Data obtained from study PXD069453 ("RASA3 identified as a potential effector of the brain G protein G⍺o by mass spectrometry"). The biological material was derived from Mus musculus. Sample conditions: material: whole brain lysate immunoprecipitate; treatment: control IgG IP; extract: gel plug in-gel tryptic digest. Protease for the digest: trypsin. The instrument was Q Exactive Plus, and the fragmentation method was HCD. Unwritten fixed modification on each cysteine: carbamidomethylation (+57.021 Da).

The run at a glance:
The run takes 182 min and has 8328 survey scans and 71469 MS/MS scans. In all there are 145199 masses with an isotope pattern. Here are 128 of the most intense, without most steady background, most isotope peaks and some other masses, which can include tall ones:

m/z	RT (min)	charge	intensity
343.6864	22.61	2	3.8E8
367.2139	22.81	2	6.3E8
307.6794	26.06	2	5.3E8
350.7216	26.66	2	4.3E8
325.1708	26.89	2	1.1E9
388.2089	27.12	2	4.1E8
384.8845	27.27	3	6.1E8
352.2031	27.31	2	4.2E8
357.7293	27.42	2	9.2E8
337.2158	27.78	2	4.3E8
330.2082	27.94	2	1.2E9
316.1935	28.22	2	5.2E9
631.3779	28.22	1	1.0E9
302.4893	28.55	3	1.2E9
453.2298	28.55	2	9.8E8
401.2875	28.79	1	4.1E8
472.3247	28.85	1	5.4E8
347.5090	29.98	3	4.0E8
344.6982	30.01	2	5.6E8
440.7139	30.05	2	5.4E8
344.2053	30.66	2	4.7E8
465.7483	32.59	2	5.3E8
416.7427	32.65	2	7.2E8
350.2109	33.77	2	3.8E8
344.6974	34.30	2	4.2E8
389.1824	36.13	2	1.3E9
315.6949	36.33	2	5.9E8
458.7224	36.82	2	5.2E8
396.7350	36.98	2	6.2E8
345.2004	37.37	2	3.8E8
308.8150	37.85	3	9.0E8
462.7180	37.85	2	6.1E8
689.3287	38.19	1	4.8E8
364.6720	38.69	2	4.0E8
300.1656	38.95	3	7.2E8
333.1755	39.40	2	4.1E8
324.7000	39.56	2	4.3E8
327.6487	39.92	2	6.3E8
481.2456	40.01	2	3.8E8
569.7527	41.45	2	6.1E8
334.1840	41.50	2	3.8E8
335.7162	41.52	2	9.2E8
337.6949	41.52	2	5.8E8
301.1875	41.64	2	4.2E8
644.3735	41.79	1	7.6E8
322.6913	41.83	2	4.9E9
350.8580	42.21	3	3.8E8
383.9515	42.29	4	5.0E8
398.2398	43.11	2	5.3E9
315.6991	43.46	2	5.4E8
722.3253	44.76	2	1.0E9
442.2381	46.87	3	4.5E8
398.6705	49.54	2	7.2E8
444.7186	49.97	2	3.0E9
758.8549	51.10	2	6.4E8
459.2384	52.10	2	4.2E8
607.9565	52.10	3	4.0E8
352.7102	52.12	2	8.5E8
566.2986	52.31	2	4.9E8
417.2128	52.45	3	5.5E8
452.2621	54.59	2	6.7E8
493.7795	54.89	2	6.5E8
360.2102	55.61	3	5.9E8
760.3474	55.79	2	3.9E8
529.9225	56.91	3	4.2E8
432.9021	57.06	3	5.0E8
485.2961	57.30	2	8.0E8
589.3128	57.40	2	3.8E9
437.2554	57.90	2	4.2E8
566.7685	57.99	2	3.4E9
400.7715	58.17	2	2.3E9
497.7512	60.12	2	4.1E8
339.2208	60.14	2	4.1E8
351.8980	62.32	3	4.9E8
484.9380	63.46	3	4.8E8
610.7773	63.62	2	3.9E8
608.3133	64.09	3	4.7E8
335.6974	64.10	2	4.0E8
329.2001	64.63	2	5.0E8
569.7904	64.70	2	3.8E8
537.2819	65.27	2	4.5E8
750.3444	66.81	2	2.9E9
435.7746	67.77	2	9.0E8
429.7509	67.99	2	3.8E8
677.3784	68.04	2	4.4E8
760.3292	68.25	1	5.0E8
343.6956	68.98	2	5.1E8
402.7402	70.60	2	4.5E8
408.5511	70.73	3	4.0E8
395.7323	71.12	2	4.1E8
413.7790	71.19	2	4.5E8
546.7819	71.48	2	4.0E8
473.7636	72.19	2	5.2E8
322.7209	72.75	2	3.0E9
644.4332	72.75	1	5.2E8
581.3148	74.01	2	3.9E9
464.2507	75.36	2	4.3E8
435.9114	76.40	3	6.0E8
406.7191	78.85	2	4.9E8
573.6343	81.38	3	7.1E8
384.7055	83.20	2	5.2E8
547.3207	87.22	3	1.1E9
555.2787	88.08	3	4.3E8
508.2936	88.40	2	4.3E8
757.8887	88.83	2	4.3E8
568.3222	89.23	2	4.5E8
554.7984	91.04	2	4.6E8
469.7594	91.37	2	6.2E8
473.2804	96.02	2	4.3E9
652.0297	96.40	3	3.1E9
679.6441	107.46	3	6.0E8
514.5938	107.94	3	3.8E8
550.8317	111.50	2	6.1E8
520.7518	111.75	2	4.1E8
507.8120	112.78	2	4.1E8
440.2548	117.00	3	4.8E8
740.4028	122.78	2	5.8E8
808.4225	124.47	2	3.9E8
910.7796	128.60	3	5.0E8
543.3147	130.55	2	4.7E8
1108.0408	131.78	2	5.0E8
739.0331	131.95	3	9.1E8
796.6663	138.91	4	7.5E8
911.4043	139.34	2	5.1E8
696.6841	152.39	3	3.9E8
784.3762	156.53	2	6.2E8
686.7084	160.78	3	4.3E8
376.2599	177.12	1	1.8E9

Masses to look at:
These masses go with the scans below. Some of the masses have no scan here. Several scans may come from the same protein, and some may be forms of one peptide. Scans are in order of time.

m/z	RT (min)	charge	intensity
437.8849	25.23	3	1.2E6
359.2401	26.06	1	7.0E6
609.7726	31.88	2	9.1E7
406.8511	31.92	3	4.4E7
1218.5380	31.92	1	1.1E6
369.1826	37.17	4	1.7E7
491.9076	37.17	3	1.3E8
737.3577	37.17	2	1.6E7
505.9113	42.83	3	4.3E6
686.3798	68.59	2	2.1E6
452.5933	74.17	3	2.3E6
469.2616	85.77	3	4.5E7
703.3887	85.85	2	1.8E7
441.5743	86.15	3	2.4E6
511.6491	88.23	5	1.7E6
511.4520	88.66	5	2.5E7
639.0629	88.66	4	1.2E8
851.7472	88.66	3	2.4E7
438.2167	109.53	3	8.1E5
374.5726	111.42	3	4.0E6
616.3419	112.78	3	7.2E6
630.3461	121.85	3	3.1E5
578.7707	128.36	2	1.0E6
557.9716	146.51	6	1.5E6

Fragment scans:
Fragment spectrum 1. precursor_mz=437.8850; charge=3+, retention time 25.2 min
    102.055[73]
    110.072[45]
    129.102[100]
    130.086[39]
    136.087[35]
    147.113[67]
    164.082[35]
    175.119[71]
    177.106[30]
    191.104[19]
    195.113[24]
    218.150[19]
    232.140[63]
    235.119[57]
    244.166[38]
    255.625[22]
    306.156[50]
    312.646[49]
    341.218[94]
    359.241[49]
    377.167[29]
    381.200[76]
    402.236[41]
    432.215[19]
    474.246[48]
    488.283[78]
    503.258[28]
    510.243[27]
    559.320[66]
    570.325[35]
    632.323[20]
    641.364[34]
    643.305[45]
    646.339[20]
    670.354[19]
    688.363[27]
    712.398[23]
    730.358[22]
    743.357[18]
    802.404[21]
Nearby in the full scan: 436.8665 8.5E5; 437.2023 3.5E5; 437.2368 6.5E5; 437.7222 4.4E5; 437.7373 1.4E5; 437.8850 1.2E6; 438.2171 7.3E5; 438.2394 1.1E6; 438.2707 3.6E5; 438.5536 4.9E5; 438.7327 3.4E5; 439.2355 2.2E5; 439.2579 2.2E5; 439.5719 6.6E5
Putative peptide: RSHENEAEALR
Confidence: 0.99
From: Unconventional myosin-Va (Myo5a, Q99104)
Identified fragments: 175.119 y1, 359.241 y3, 488.283 y4, 559.320 y5, 688.363 y6, 802.404 y7, 381.200 b3, 191.104 b3++, 510.243 b4, 255.625 b4++, 312.646 b5++, 377.167 b6++, 670.354 y6-H2O, 102.055 imm E, 110.072 imm H

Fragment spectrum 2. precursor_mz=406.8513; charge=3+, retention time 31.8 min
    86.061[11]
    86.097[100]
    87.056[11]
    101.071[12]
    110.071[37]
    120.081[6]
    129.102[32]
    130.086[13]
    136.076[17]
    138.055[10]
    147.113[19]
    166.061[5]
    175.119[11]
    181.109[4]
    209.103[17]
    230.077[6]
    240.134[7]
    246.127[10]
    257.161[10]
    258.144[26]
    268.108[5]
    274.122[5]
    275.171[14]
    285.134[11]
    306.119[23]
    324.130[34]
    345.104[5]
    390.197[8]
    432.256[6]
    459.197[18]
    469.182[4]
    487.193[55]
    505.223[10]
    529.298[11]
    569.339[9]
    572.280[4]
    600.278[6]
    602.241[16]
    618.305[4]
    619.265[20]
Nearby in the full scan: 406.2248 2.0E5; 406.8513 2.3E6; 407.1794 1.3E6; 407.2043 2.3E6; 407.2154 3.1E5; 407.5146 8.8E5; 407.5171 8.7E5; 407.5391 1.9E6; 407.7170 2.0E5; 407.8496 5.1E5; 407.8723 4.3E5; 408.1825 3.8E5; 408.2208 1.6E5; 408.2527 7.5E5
Putative peptide: HADYLNDDQK
Confidence: 0.99
From: Unconventional myosin-Va (Myo5a, Q99104)
Identified fragments: 147.113 y1, 275.171 y2, 390.197 y3, 505.223 y4, 619.265 y5, 209.103 b2, 324.130 b3, 487.193 b4, 600.278 b5, 129.102 y1-H2O, 130.086 y1-NH3, 257.161 y2-H2O, 258.144 y2-NH3, 602.241 y5-NH3, 306.119 b3-H2O, 469.182 b4-H2O, 181.109 a2, 459.197 a4, 572.280 a5, 230.077 internal-ND, 345.104 internal-NDD, 86.097 imm L/I, 87.056 imm N, 101.071 imm Q, 110.071 imm H, 136.076 imm Y

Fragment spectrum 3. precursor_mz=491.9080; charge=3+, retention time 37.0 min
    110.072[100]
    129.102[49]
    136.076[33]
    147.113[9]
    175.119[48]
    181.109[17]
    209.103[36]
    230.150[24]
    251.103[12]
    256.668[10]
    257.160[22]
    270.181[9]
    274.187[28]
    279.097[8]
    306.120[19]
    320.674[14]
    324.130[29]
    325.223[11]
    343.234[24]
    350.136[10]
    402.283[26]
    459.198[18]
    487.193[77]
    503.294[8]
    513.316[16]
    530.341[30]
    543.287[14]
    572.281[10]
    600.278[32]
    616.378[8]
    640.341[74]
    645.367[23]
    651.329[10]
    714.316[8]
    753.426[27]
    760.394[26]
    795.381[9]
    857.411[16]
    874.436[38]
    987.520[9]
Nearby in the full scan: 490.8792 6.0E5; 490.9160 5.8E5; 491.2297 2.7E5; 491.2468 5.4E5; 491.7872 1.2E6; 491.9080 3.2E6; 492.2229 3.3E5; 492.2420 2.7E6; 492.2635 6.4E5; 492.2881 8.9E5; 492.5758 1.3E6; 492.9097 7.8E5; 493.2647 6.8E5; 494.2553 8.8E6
Against scan 2, this peptide measures about 255.17 Da heavier. Shared peaks include that scan's b2, b3, b4 and b5. Shifted by that mass: that scan's y1 to 402.283 (y3 here), y2 to 530.341 (y4 here), y3 to 645.367 (y5 here), y4 to 760.394 (y6 here), y5 to 874.436 (y7 here).
Putative peptide: HADYLNDDQKVR
Confidence: 0.99
From: Unconventional myosin-Va (Myo5a, Q99104)
Identified fragments: 175.119 y1, 274.187 y2, 402.283 y3, 530.341 y4, 645.367 y5, 760.394 y6, 874.436 y7, 987.520 y8, 209.103 b2, 324.130 b3, 487.193 b4, 600.278 b5, 714.316 b6, 257.160 y2-NH3, 513.316 y4-NH3, 857.411 y7-NH3, 306.120 b3-H2O, 181.109 a2, 459.198 a4, 572.281 a5, 251.103 internal-DY-CO, 279.097 internal-DY, 350.136 internal-ADY, 110.072 imm H, 136.076 imm Y
Likely co-fragmented peptide: TKLPPGVDR/2 at m/z 491.79, with 230.150 b2, 343.234 b3, 543.287 y5, 640.341 y6, 753.426 y7

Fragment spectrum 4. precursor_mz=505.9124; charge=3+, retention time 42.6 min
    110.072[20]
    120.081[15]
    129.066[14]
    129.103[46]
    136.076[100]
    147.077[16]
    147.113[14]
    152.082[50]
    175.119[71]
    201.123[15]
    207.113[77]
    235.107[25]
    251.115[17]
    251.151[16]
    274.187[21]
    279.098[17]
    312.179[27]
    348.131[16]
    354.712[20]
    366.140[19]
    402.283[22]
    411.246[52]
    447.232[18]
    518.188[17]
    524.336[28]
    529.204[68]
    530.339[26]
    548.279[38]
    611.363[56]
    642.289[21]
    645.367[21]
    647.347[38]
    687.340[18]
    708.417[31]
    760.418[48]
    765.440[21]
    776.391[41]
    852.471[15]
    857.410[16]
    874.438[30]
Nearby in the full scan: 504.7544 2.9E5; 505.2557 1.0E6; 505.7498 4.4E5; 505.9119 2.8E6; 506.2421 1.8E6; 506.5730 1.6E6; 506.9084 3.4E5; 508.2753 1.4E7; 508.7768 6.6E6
Relative to scan 3, this peptide measures about 42.01 Da heavier. The peaks in common include scan 3's y1, y2, y3, y4, y5 and y7. Shifted by that mass: scan 3's b2 to 251.115, b3 to 366.140, b4 to 529.204, b5 to 642.289.
Putative peptide: [+42.0106]-HADYLNDDQKVR
Confidence: 0.80
From: Unconventional myosin-Va (Myo5a, Q99104), if the peptide is right
Identified fragments: 175.119 y1, 274.187 y2, 402.283 y3, 530.339 y4, 645.367 y5, 874.438 y7, 251.115 b2, 366.140 b3, 529.204 b4, 642.289 b5, 857.410 y7-NH3, 348.131 b3-H2O, 152.082 a1, 279.098 internal-DY, 110.072 imm H, 136.076 imm Y

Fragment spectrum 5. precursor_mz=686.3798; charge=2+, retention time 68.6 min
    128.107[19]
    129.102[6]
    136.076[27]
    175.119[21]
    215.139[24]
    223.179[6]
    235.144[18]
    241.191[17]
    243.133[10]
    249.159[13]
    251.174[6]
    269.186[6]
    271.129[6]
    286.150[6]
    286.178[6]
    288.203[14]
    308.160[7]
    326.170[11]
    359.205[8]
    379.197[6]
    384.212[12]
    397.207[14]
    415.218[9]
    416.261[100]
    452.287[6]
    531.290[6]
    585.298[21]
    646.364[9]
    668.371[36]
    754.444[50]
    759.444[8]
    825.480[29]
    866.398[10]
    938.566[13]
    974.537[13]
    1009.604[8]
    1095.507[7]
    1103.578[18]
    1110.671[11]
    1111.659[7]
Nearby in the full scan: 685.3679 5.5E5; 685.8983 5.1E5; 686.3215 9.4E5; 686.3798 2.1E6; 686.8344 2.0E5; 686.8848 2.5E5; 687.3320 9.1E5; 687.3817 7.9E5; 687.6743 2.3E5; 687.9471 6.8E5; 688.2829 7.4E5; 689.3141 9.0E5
Putative peptide: [+42.0106]-LLESQLQSQKR
Confidence: 0.80
From: Unconventional myosin-Va (Myo5a, Q99104), if the peptide is right
Identified fragments: 175.119 y1, 646.364 y5, 759.444 y6, 974.537 y8, 1103.578 y9, 269.186 b2, 251.174 b2-H2O, 128.107 a1, 241.191 a2

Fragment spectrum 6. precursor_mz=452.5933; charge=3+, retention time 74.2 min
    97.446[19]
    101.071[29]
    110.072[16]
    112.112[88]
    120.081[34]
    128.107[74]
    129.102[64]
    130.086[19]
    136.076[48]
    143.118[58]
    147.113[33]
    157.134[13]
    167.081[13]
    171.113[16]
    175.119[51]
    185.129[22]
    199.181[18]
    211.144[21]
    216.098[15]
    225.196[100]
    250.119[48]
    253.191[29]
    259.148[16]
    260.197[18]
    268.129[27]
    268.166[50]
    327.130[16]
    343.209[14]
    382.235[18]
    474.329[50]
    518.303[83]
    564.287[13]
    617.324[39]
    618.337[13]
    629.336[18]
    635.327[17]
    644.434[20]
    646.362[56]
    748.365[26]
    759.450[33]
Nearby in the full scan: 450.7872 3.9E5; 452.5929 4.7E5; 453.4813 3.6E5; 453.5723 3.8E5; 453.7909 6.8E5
Putative peptide: [+26.0157]-LLESQLQSQKR
Confidence: 0.85
From: Unconventional myosin-Va (Myo5a, Q99104)
Identified fragments: 175.119 y1, 518.303 y4, 646.362 y5, 759.450 y6, 253.191 b2, 382.235 b3, 629.336 y5-NH3, 112.112 a1, 225.196 a2, 101.071 imm Q

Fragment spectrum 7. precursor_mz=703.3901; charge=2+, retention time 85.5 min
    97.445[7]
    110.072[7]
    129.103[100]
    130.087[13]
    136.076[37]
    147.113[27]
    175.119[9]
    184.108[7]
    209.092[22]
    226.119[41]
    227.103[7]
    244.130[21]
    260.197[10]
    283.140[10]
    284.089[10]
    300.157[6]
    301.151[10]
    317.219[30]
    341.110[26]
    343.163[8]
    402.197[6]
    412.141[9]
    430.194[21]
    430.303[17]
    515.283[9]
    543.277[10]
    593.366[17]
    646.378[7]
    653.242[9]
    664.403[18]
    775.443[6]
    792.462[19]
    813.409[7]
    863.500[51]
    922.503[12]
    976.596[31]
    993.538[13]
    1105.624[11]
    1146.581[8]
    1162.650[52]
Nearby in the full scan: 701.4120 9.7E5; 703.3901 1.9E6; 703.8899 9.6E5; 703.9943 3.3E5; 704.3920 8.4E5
Putative peptide: DKGEIAQAYIGLK
Confidence: 0.99
From: Unconventional myosin-Va (Myo5a, Q99104)
Identified fragments: 147.113 y1, 260.197 y2, 317.219 y3, 430.303 y4, 593.366 y5, 664.403 y6, 792.462 y7, 863.500 y8, 1105.624 y10, 1162.650 y11, 244.130 b2, 301.151 b3, 430.194 b4, 543.277 b5, 813.409 b8, 1146.581 b11, 129.103 y1-H2O, 130.087 y1-NH3, 775.443 y7-NH3, 226.119 b2-H2O, 227.103 b2-NH3, 283.140 b3-H2O, 402.197 a4, 515.283 a5, 300.157 internal-GEI, 136.076 imm Y

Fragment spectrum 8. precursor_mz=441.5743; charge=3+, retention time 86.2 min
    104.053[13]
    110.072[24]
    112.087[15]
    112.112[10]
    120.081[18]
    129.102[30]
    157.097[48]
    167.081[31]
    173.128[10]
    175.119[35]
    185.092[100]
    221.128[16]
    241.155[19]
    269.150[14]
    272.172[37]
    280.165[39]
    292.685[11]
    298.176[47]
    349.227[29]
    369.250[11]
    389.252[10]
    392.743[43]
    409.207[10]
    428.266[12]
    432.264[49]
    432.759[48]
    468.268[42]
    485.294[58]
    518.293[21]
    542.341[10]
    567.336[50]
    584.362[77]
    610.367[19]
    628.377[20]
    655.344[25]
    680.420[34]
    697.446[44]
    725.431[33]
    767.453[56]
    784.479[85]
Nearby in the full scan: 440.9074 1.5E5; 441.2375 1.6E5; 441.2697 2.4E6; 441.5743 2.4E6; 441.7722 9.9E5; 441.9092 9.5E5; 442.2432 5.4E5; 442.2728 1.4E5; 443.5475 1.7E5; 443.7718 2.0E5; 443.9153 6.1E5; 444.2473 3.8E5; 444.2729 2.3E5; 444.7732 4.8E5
Putative peptide: [+26.0157]-IEASLQHEITR
Confidence: 0.35
From: Unconventional myosin-Va (Myo5a, Q99104), if the peptide is right
Identified fragments: 175.119 y1, 389.252 y3, 518.293 y4, 269.150 b2, 409.207 b4-H2O, 112.112 a1, 241.155 a2, 110.072 imm H, 112.087 imm R-NH3

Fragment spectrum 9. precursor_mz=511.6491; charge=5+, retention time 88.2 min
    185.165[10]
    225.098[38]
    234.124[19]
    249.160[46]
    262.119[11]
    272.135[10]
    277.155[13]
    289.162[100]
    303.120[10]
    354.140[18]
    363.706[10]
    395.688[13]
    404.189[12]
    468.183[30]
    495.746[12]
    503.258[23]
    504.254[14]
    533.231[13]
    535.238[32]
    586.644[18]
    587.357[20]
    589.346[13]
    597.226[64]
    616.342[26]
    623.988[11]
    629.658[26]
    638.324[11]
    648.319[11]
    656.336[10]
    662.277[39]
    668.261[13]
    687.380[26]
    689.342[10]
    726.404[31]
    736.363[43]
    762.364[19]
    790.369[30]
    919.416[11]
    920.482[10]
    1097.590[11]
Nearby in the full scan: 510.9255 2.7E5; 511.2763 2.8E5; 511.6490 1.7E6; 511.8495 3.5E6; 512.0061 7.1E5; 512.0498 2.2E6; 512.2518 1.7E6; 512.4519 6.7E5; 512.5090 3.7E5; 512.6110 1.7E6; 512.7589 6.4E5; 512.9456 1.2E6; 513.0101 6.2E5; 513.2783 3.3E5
Putative peptide: SHENEAEALRGEIQSLKEEN[+0.9840]NR
Confidence: 0.98
From: Unconventional myosin-Va (Myo5a, Q99104)
Identified fragments: 289.162 y2, 404.189 y3, 533.231 y4, 662.277 y5, 790.369 y6, 395.688 y6++, 495.746 y8++, 586.644 y15+++, 629.658 y16+++, 225.098 b2, 354.140 b3, 468.183 b4, 597.226 b5, 668.261 b6, 272.135 y2-NH3

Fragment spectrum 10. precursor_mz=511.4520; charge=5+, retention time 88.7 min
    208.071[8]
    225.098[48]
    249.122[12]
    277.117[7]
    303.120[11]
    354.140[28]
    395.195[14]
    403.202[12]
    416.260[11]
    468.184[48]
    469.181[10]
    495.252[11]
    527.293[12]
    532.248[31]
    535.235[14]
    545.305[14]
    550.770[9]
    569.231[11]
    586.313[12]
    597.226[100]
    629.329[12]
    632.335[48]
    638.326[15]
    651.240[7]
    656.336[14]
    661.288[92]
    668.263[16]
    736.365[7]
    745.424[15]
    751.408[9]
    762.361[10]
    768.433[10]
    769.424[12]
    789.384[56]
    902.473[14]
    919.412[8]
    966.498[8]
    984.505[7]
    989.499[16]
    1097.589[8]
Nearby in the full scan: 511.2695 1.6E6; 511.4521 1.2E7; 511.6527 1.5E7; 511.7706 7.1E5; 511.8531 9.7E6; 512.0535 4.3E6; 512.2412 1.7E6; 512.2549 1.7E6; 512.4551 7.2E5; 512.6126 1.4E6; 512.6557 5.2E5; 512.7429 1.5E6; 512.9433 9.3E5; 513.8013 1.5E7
Against scan 9, the neutral mass is about 0.99 Da lighter. The peaks in common include that scan's b2, b3, b4, b5 and b6. Moved by the same mass, divided by the ion's charge: that scan's y3 to 403.202, y4 to 532.248, y5 to 661.288, y6 to 789.384, y6++ to 395.195.
Putative peptide: SHENEAEALRGEIQSLKEENNR
Confidence: 0.99
From: Unconventional myosin-Va (Myo5a, Q99104)
Identified fragments: 403.202 y3, 532.248 y4, 661.288 y5, 789.384 y6, 395.195 y6++, 902.473 y7, 989.499 y8, 495.252 y8++, 586.313 y15+++, 629.329 y16+++, 225.098 b2, 354.140 b3, 468.184 b4, 597.226 b5, 668.263 b6, 550.770 y9-NH3++, 651.240 b6-NH3, 569.231 a5

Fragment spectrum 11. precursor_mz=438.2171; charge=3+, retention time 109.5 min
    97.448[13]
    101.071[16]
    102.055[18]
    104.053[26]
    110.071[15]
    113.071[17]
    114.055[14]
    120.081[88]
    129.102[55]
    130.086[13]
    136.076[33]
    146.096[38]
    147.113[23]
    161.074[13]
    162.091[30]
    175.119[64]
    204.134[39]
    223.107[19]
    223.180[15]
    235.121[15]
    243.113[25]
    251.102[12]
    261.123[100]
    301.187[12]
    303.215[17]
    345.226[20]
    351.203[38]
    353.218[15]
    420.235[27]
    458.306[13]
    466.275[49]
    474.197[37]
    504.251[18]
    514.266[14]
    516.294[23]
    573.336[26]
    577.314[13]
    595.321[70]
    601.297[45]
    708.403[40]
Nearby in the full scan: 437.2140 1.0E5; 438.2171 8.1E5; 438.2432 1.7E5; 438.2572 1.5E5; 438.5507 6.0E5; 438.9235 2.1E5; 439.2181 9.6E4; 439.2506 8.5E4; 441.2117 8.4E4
Putative peptide: [+26.0157]-DFQGMLEYKR
Confidence: 0.90
From: Unconventional myosin-Va (Myo5a, Q99104)
Identified fragments: 175.119 y1, 303.215 y2, 466.275 y3, 595.321 y4, 708.403 y5, 474.197 b4, 577.314 y4-H2O, 504.251 y8-NH3++, 114.055 a1, 261.123 a2, 101.071 imm Q, 102.055 imm E, 104.053 imm M, 120.081 imm F, 136.076 imm Y

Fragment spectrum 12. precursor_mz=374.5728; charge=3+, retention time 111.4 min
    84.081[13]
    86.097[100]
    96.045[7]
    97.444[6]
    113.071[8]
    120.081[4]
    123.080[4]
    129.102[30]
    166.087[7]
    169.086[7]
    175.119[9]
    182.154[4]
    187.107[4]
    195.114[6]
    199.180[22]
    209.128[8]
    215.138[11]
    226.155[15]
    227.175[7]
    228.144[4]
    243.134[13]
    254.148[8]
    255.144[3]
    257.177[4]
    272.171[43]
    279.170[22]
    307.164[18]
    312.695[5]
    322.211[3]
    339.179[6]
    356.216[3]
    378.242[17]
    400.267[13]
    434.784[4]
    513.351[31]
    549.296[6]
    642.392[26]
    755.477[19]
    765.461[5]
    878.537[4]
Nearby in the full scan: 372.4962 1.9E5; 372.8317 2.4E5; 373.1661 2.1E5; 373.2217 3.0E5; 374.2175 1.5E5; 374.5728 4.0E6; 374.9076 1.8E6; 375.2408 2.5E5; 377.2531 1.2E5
Putative peptide: [+26.0157]-NLILELKPR
Confidence: 0.85
From: Unconventional myosin-Va (Myo5a, Q99104)
Identified fragments: 175.119 y1, 272.171 y2, 400.267 y3, 513.351 y4, 257.177 y4++, 642.392 y5, 755.477 y6, 378.242 y6++, 434.784 y7++, 254.148 b2, 255.144 y2-NH3, 312.695 y5-H2O++, 113.071 a1, 226.155 a2, 199.180 internal-LI-CO, 215.138 internal-LE-CO, 227.175 internal-LI, 243.134 internal-LE, 356.216 internal-ILE, 84.081 imm K-NH3, 86.097 imm L/I

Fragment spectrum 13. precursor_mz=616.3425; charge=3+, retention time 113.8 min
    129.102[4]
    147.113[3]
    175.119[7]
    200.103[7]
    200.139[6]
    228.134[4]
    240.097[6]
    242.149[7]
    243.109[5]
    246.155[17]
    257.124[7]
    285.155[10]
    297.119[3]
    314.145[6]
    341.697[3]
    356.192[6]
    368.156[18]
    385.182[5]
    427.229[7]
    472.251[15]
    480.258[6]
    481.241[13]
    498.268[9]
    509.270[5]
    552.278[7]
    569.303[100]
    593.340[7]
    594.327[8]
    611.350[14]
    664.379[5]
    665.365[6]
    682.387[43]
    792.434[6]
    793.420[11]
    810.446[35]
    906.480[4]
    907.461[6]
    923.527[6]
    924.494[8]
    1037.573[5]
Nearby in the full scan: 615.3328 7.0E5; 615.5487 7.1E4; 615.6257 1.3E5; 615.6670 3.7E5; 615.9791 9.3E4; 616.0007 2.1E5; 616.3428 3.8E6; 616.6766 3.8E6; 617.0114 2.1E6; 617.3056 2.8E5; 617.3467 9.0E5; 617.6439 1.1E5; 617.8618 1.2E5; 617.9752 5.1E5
Putative peptide: QQQLLAQNLQLPPEAR
Confidence: 0.99
From: Unconventional myosin-Va (Myo5a, Q99104)
Identified fragments: 175.119 y1, 246.155 y2, 472.251 y4, 569.303 y5, 285.155 y5++, 341.697 y6++, 923.527 y8, 257.124 b2, 385.182 b3, 498.268 b4, 611.350 b5, 682.387 b6, 810.446 b7, 924.494 b8, 1037.573 b9, 552.278 y5-NH3, 240.097 b2-NH3, 368.156 b3-NH3, 480.258 b4-H2O, 481.241 b4-NH3, 593.340 b5-H2O, 594.327 b5-NH3, 664.379 b6-H2O, 665.365 b6-NH3, 792.434 b7-H2O, 793.420 b7-NH3, 906.480 b8-H2O, 907.461 b8-NH3, 200.103 internal-AQ, 200.139 internal-NL-CO, 228.134 internal-NL, 242.149 internal-QL, 243.109 internal-QN, 314.145 internal-AQN, 356.192 internal-QNL, 427.229 internal-LAQN

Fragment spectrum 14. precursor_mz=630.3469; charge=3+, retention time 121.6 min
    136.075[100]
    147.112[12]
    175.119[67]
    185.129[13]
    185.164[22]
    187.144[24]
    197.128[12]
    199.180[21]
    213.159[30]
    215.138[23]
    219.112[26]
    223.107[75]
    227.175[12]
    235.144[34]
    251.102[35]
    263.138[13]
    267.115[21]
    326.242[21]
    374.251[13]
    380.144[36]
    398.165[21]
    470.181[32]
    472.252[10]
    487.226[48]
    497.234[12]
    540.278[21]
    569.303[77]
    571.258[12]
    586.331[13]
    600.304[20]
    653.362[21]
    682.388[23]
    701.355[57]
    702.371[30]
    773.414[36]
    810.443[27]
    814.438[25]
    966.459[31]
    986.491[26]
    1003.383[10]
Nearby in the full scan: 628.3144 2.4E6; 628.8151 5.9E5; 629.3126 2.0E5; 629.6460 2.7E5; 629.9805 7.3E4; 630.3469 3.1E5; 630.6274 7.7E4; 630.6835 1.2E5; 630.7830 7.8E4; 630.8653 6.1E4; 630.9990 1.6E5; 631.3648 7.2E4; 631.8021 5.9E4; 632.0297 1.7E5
Putative peptide: [+42.0106]-QQQLLAQNLQLPPEAR
Confidence: 0.35
From: Unconventional myosin-Va (Myo5a, Q99104), if the peptide is right
Identified fragments: 175.119 y1, 472.252 y4, 569.303 y5, 682.388 y6, 810.443 y7, 540.278 b4, 653.362 b5

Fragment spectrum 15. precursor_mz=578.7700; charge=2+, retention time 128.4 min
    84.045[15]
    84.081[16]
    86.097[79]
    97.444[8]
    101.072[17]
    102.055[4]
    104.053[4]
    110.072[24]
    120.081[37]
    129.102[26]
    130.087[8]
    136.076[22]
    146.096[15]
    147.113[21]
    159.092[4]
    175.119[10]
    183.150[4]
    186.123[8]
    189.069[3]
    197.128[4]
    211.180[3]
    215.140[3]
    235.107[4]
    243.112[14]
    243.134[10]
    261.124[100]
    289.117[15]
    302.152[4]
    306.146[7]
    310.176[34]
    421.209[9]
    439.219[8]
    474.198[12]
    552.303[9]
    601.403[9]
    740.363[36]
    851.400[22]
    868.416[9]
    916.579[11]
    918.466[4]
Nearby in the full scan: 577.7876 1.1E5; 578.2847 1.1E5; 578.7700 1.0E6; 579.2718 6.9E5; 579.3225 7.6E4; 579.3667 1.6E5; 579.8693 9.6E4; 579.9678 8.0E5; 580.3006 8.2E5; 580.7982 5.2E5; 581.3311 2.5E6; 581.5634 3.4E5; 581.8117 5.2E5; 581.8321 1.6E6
Relative to scan 11, the neutral mass is about 156.10 Da lighter. The peaks in common include that scan's b4. Moved by the same mass: that scan's y2 to 147.113 (y1 here), y3 to 310.176 (y2 here), y4 to 439.219 (y3 here), y5 to 552.303 (y4 here).
Putative peptide: [+26.0157]-DFQGMLEYK
Confidence: 0.90
From: Unconventional myosin-Va (Myo5a, Q99104)
Identified fragments: 147.113 y1, 310.176 y2, 439.219 y3, 552.303 y4, 740.363 y6, 868.416 y7, 289.117 b2, 474.198 b4, 129.102 y1-H2O, 130.087 y1-NH3, 421.209 y3-H2O, 851.400 y7-NH3, 261.124 a2, 189.069 internal-GM, 215.140 internal-LE-CO, 243.134 internal-LE, 302.152 internal-GML, 84.045 imm E-H2O, 84.081 imm K-NH3, 86.097 imm L/I, 101.072 imm Q, 102.055 imm E, 104.053 imm M, 120.081 imm F, 136.076 imm Y

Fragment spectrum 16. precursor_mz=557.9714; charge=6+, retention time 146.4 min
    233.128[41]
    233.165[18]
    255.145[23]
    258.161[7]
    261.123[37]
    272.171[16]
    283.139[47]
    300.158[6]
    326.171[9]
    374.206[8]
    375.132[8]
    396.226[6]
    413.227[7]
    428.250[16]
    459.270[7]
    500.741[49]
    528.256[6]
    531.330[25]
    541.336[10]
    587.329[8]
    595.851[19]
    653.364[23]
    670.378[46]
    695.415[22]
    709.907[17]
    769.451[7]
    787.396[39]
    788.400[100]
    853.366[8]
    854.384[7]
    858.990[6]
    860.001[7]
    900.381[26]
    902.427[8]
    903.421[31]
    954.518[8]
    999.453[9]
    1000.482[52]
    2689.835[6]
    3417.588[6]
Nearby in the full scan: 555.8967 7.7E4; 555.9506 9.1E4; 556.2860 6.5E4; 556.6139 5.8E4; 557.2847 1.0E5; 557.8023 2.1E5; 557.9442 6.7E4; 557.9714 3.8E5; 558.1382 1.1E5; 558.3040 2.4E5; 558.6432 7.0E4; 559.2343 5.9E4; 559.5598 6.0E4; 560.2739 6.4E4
Putative peptide: KIGELEVGQMENISPGQIIDEPIRPVNIPR selected as M+1
Confidence: 0.85
From: Unconventional myosin-Va (Myo5a, Q99104)
Identified fragments: 272.171 y2, 695.415 y6, 531.330 y9++, 595.851 y10++, 653.364 y11++, 709.907 y12++, 858.990 y15++, 428.250 b4, 541.336 b5, 670.378 b6, 769.451 b7, 954.518 b9, 255.145 y2-NH3, 283.139 internal-PGQ, 375.132 internal-MEN, 396.226 internal-PGQI

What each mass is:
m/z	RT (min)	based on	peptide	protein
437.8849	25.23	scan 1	RSHENEAEALR	Myo5a
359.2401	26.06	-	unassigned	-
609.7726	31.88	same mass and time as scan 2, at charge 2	HADYLNDDQK	Myo5a
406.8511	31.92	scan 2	HADYLNDDQK	Myo5a
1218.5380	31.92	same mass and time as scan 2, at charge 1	HADYLNDDQK	Myo5a
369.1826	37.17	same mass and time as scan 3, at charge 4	HADYLNDDQKVR	Myo5a
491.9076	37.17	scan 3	HADYLNDDQKVR	Myo5a
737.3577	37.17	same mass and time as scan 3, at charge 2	HADYLNDDQKVR	Myo5a
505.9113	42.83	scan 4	[+42.0106]-HADYLNDDQKVR (uncertain)	Myo5a, if the peptide is right
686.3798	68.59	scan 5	[+42.0106]-LLESQLQSQKR (uncertain)	Myo5a, if the peptide is right
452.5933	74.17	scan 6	[+26.0157]-LLESQLQSQKR	Myo5a
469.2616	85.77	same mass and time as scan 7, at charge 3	DKGEIAQAYIGLK	Myo5a
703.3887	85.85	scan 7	DKGEIAQAYIGLK	Myo5a
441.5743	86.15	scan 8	[+26.0157]-IEASLQHEITR (only a guess)	Myo5a, if the peptide is right
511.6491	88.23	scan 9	SHENEAEALRGEIQSLKEEN[+0.9840]NR	Myo5a
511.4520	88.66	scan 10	SHENEAEALRGEIQSLKEENNR	Myo5a
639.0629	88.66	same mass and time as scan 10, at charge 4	SHENEAEALRGEIQSLKEENNR	Myo5a
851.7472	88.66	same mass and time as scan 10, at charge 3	SHENEAEALRGEIQSLKEENNR	Myo5a
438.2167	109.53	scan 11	[+26.0157]-DFQGMLEYKR	Myo5a
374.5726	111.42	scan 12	[+26.0157]-NLILELKPR	Myo5a
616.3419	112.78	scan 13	QQQLLAQNLQLPPEAR	Myo5a
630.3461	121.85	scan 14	[+42.0106]-QQQLLAQNLQLPPEAR (only a guess)	Myo5a, if the peptide is right
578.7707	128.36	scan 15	[+26.0157]-DFQGMLEYK	Myo5a
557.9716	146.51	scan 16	KIGELEVGQMENISPGQIIDEPIRPVNIPR selected as M+1	Myo5a

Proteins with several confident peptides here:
- Scans 1, 2, 3, 6, 7, 9, 10, 11, 12, 13, 15 and 16: 11 peptides of Unconventional myosin-Va (Myo5a, Q99104). These scans cover residues 1304-1316, 1321-1369, 1437-1466, 1470-1479, 1488-1496 and 1517-1528 of its 1853 residues. Scans 4, 5, 8 and 14 may belong here too.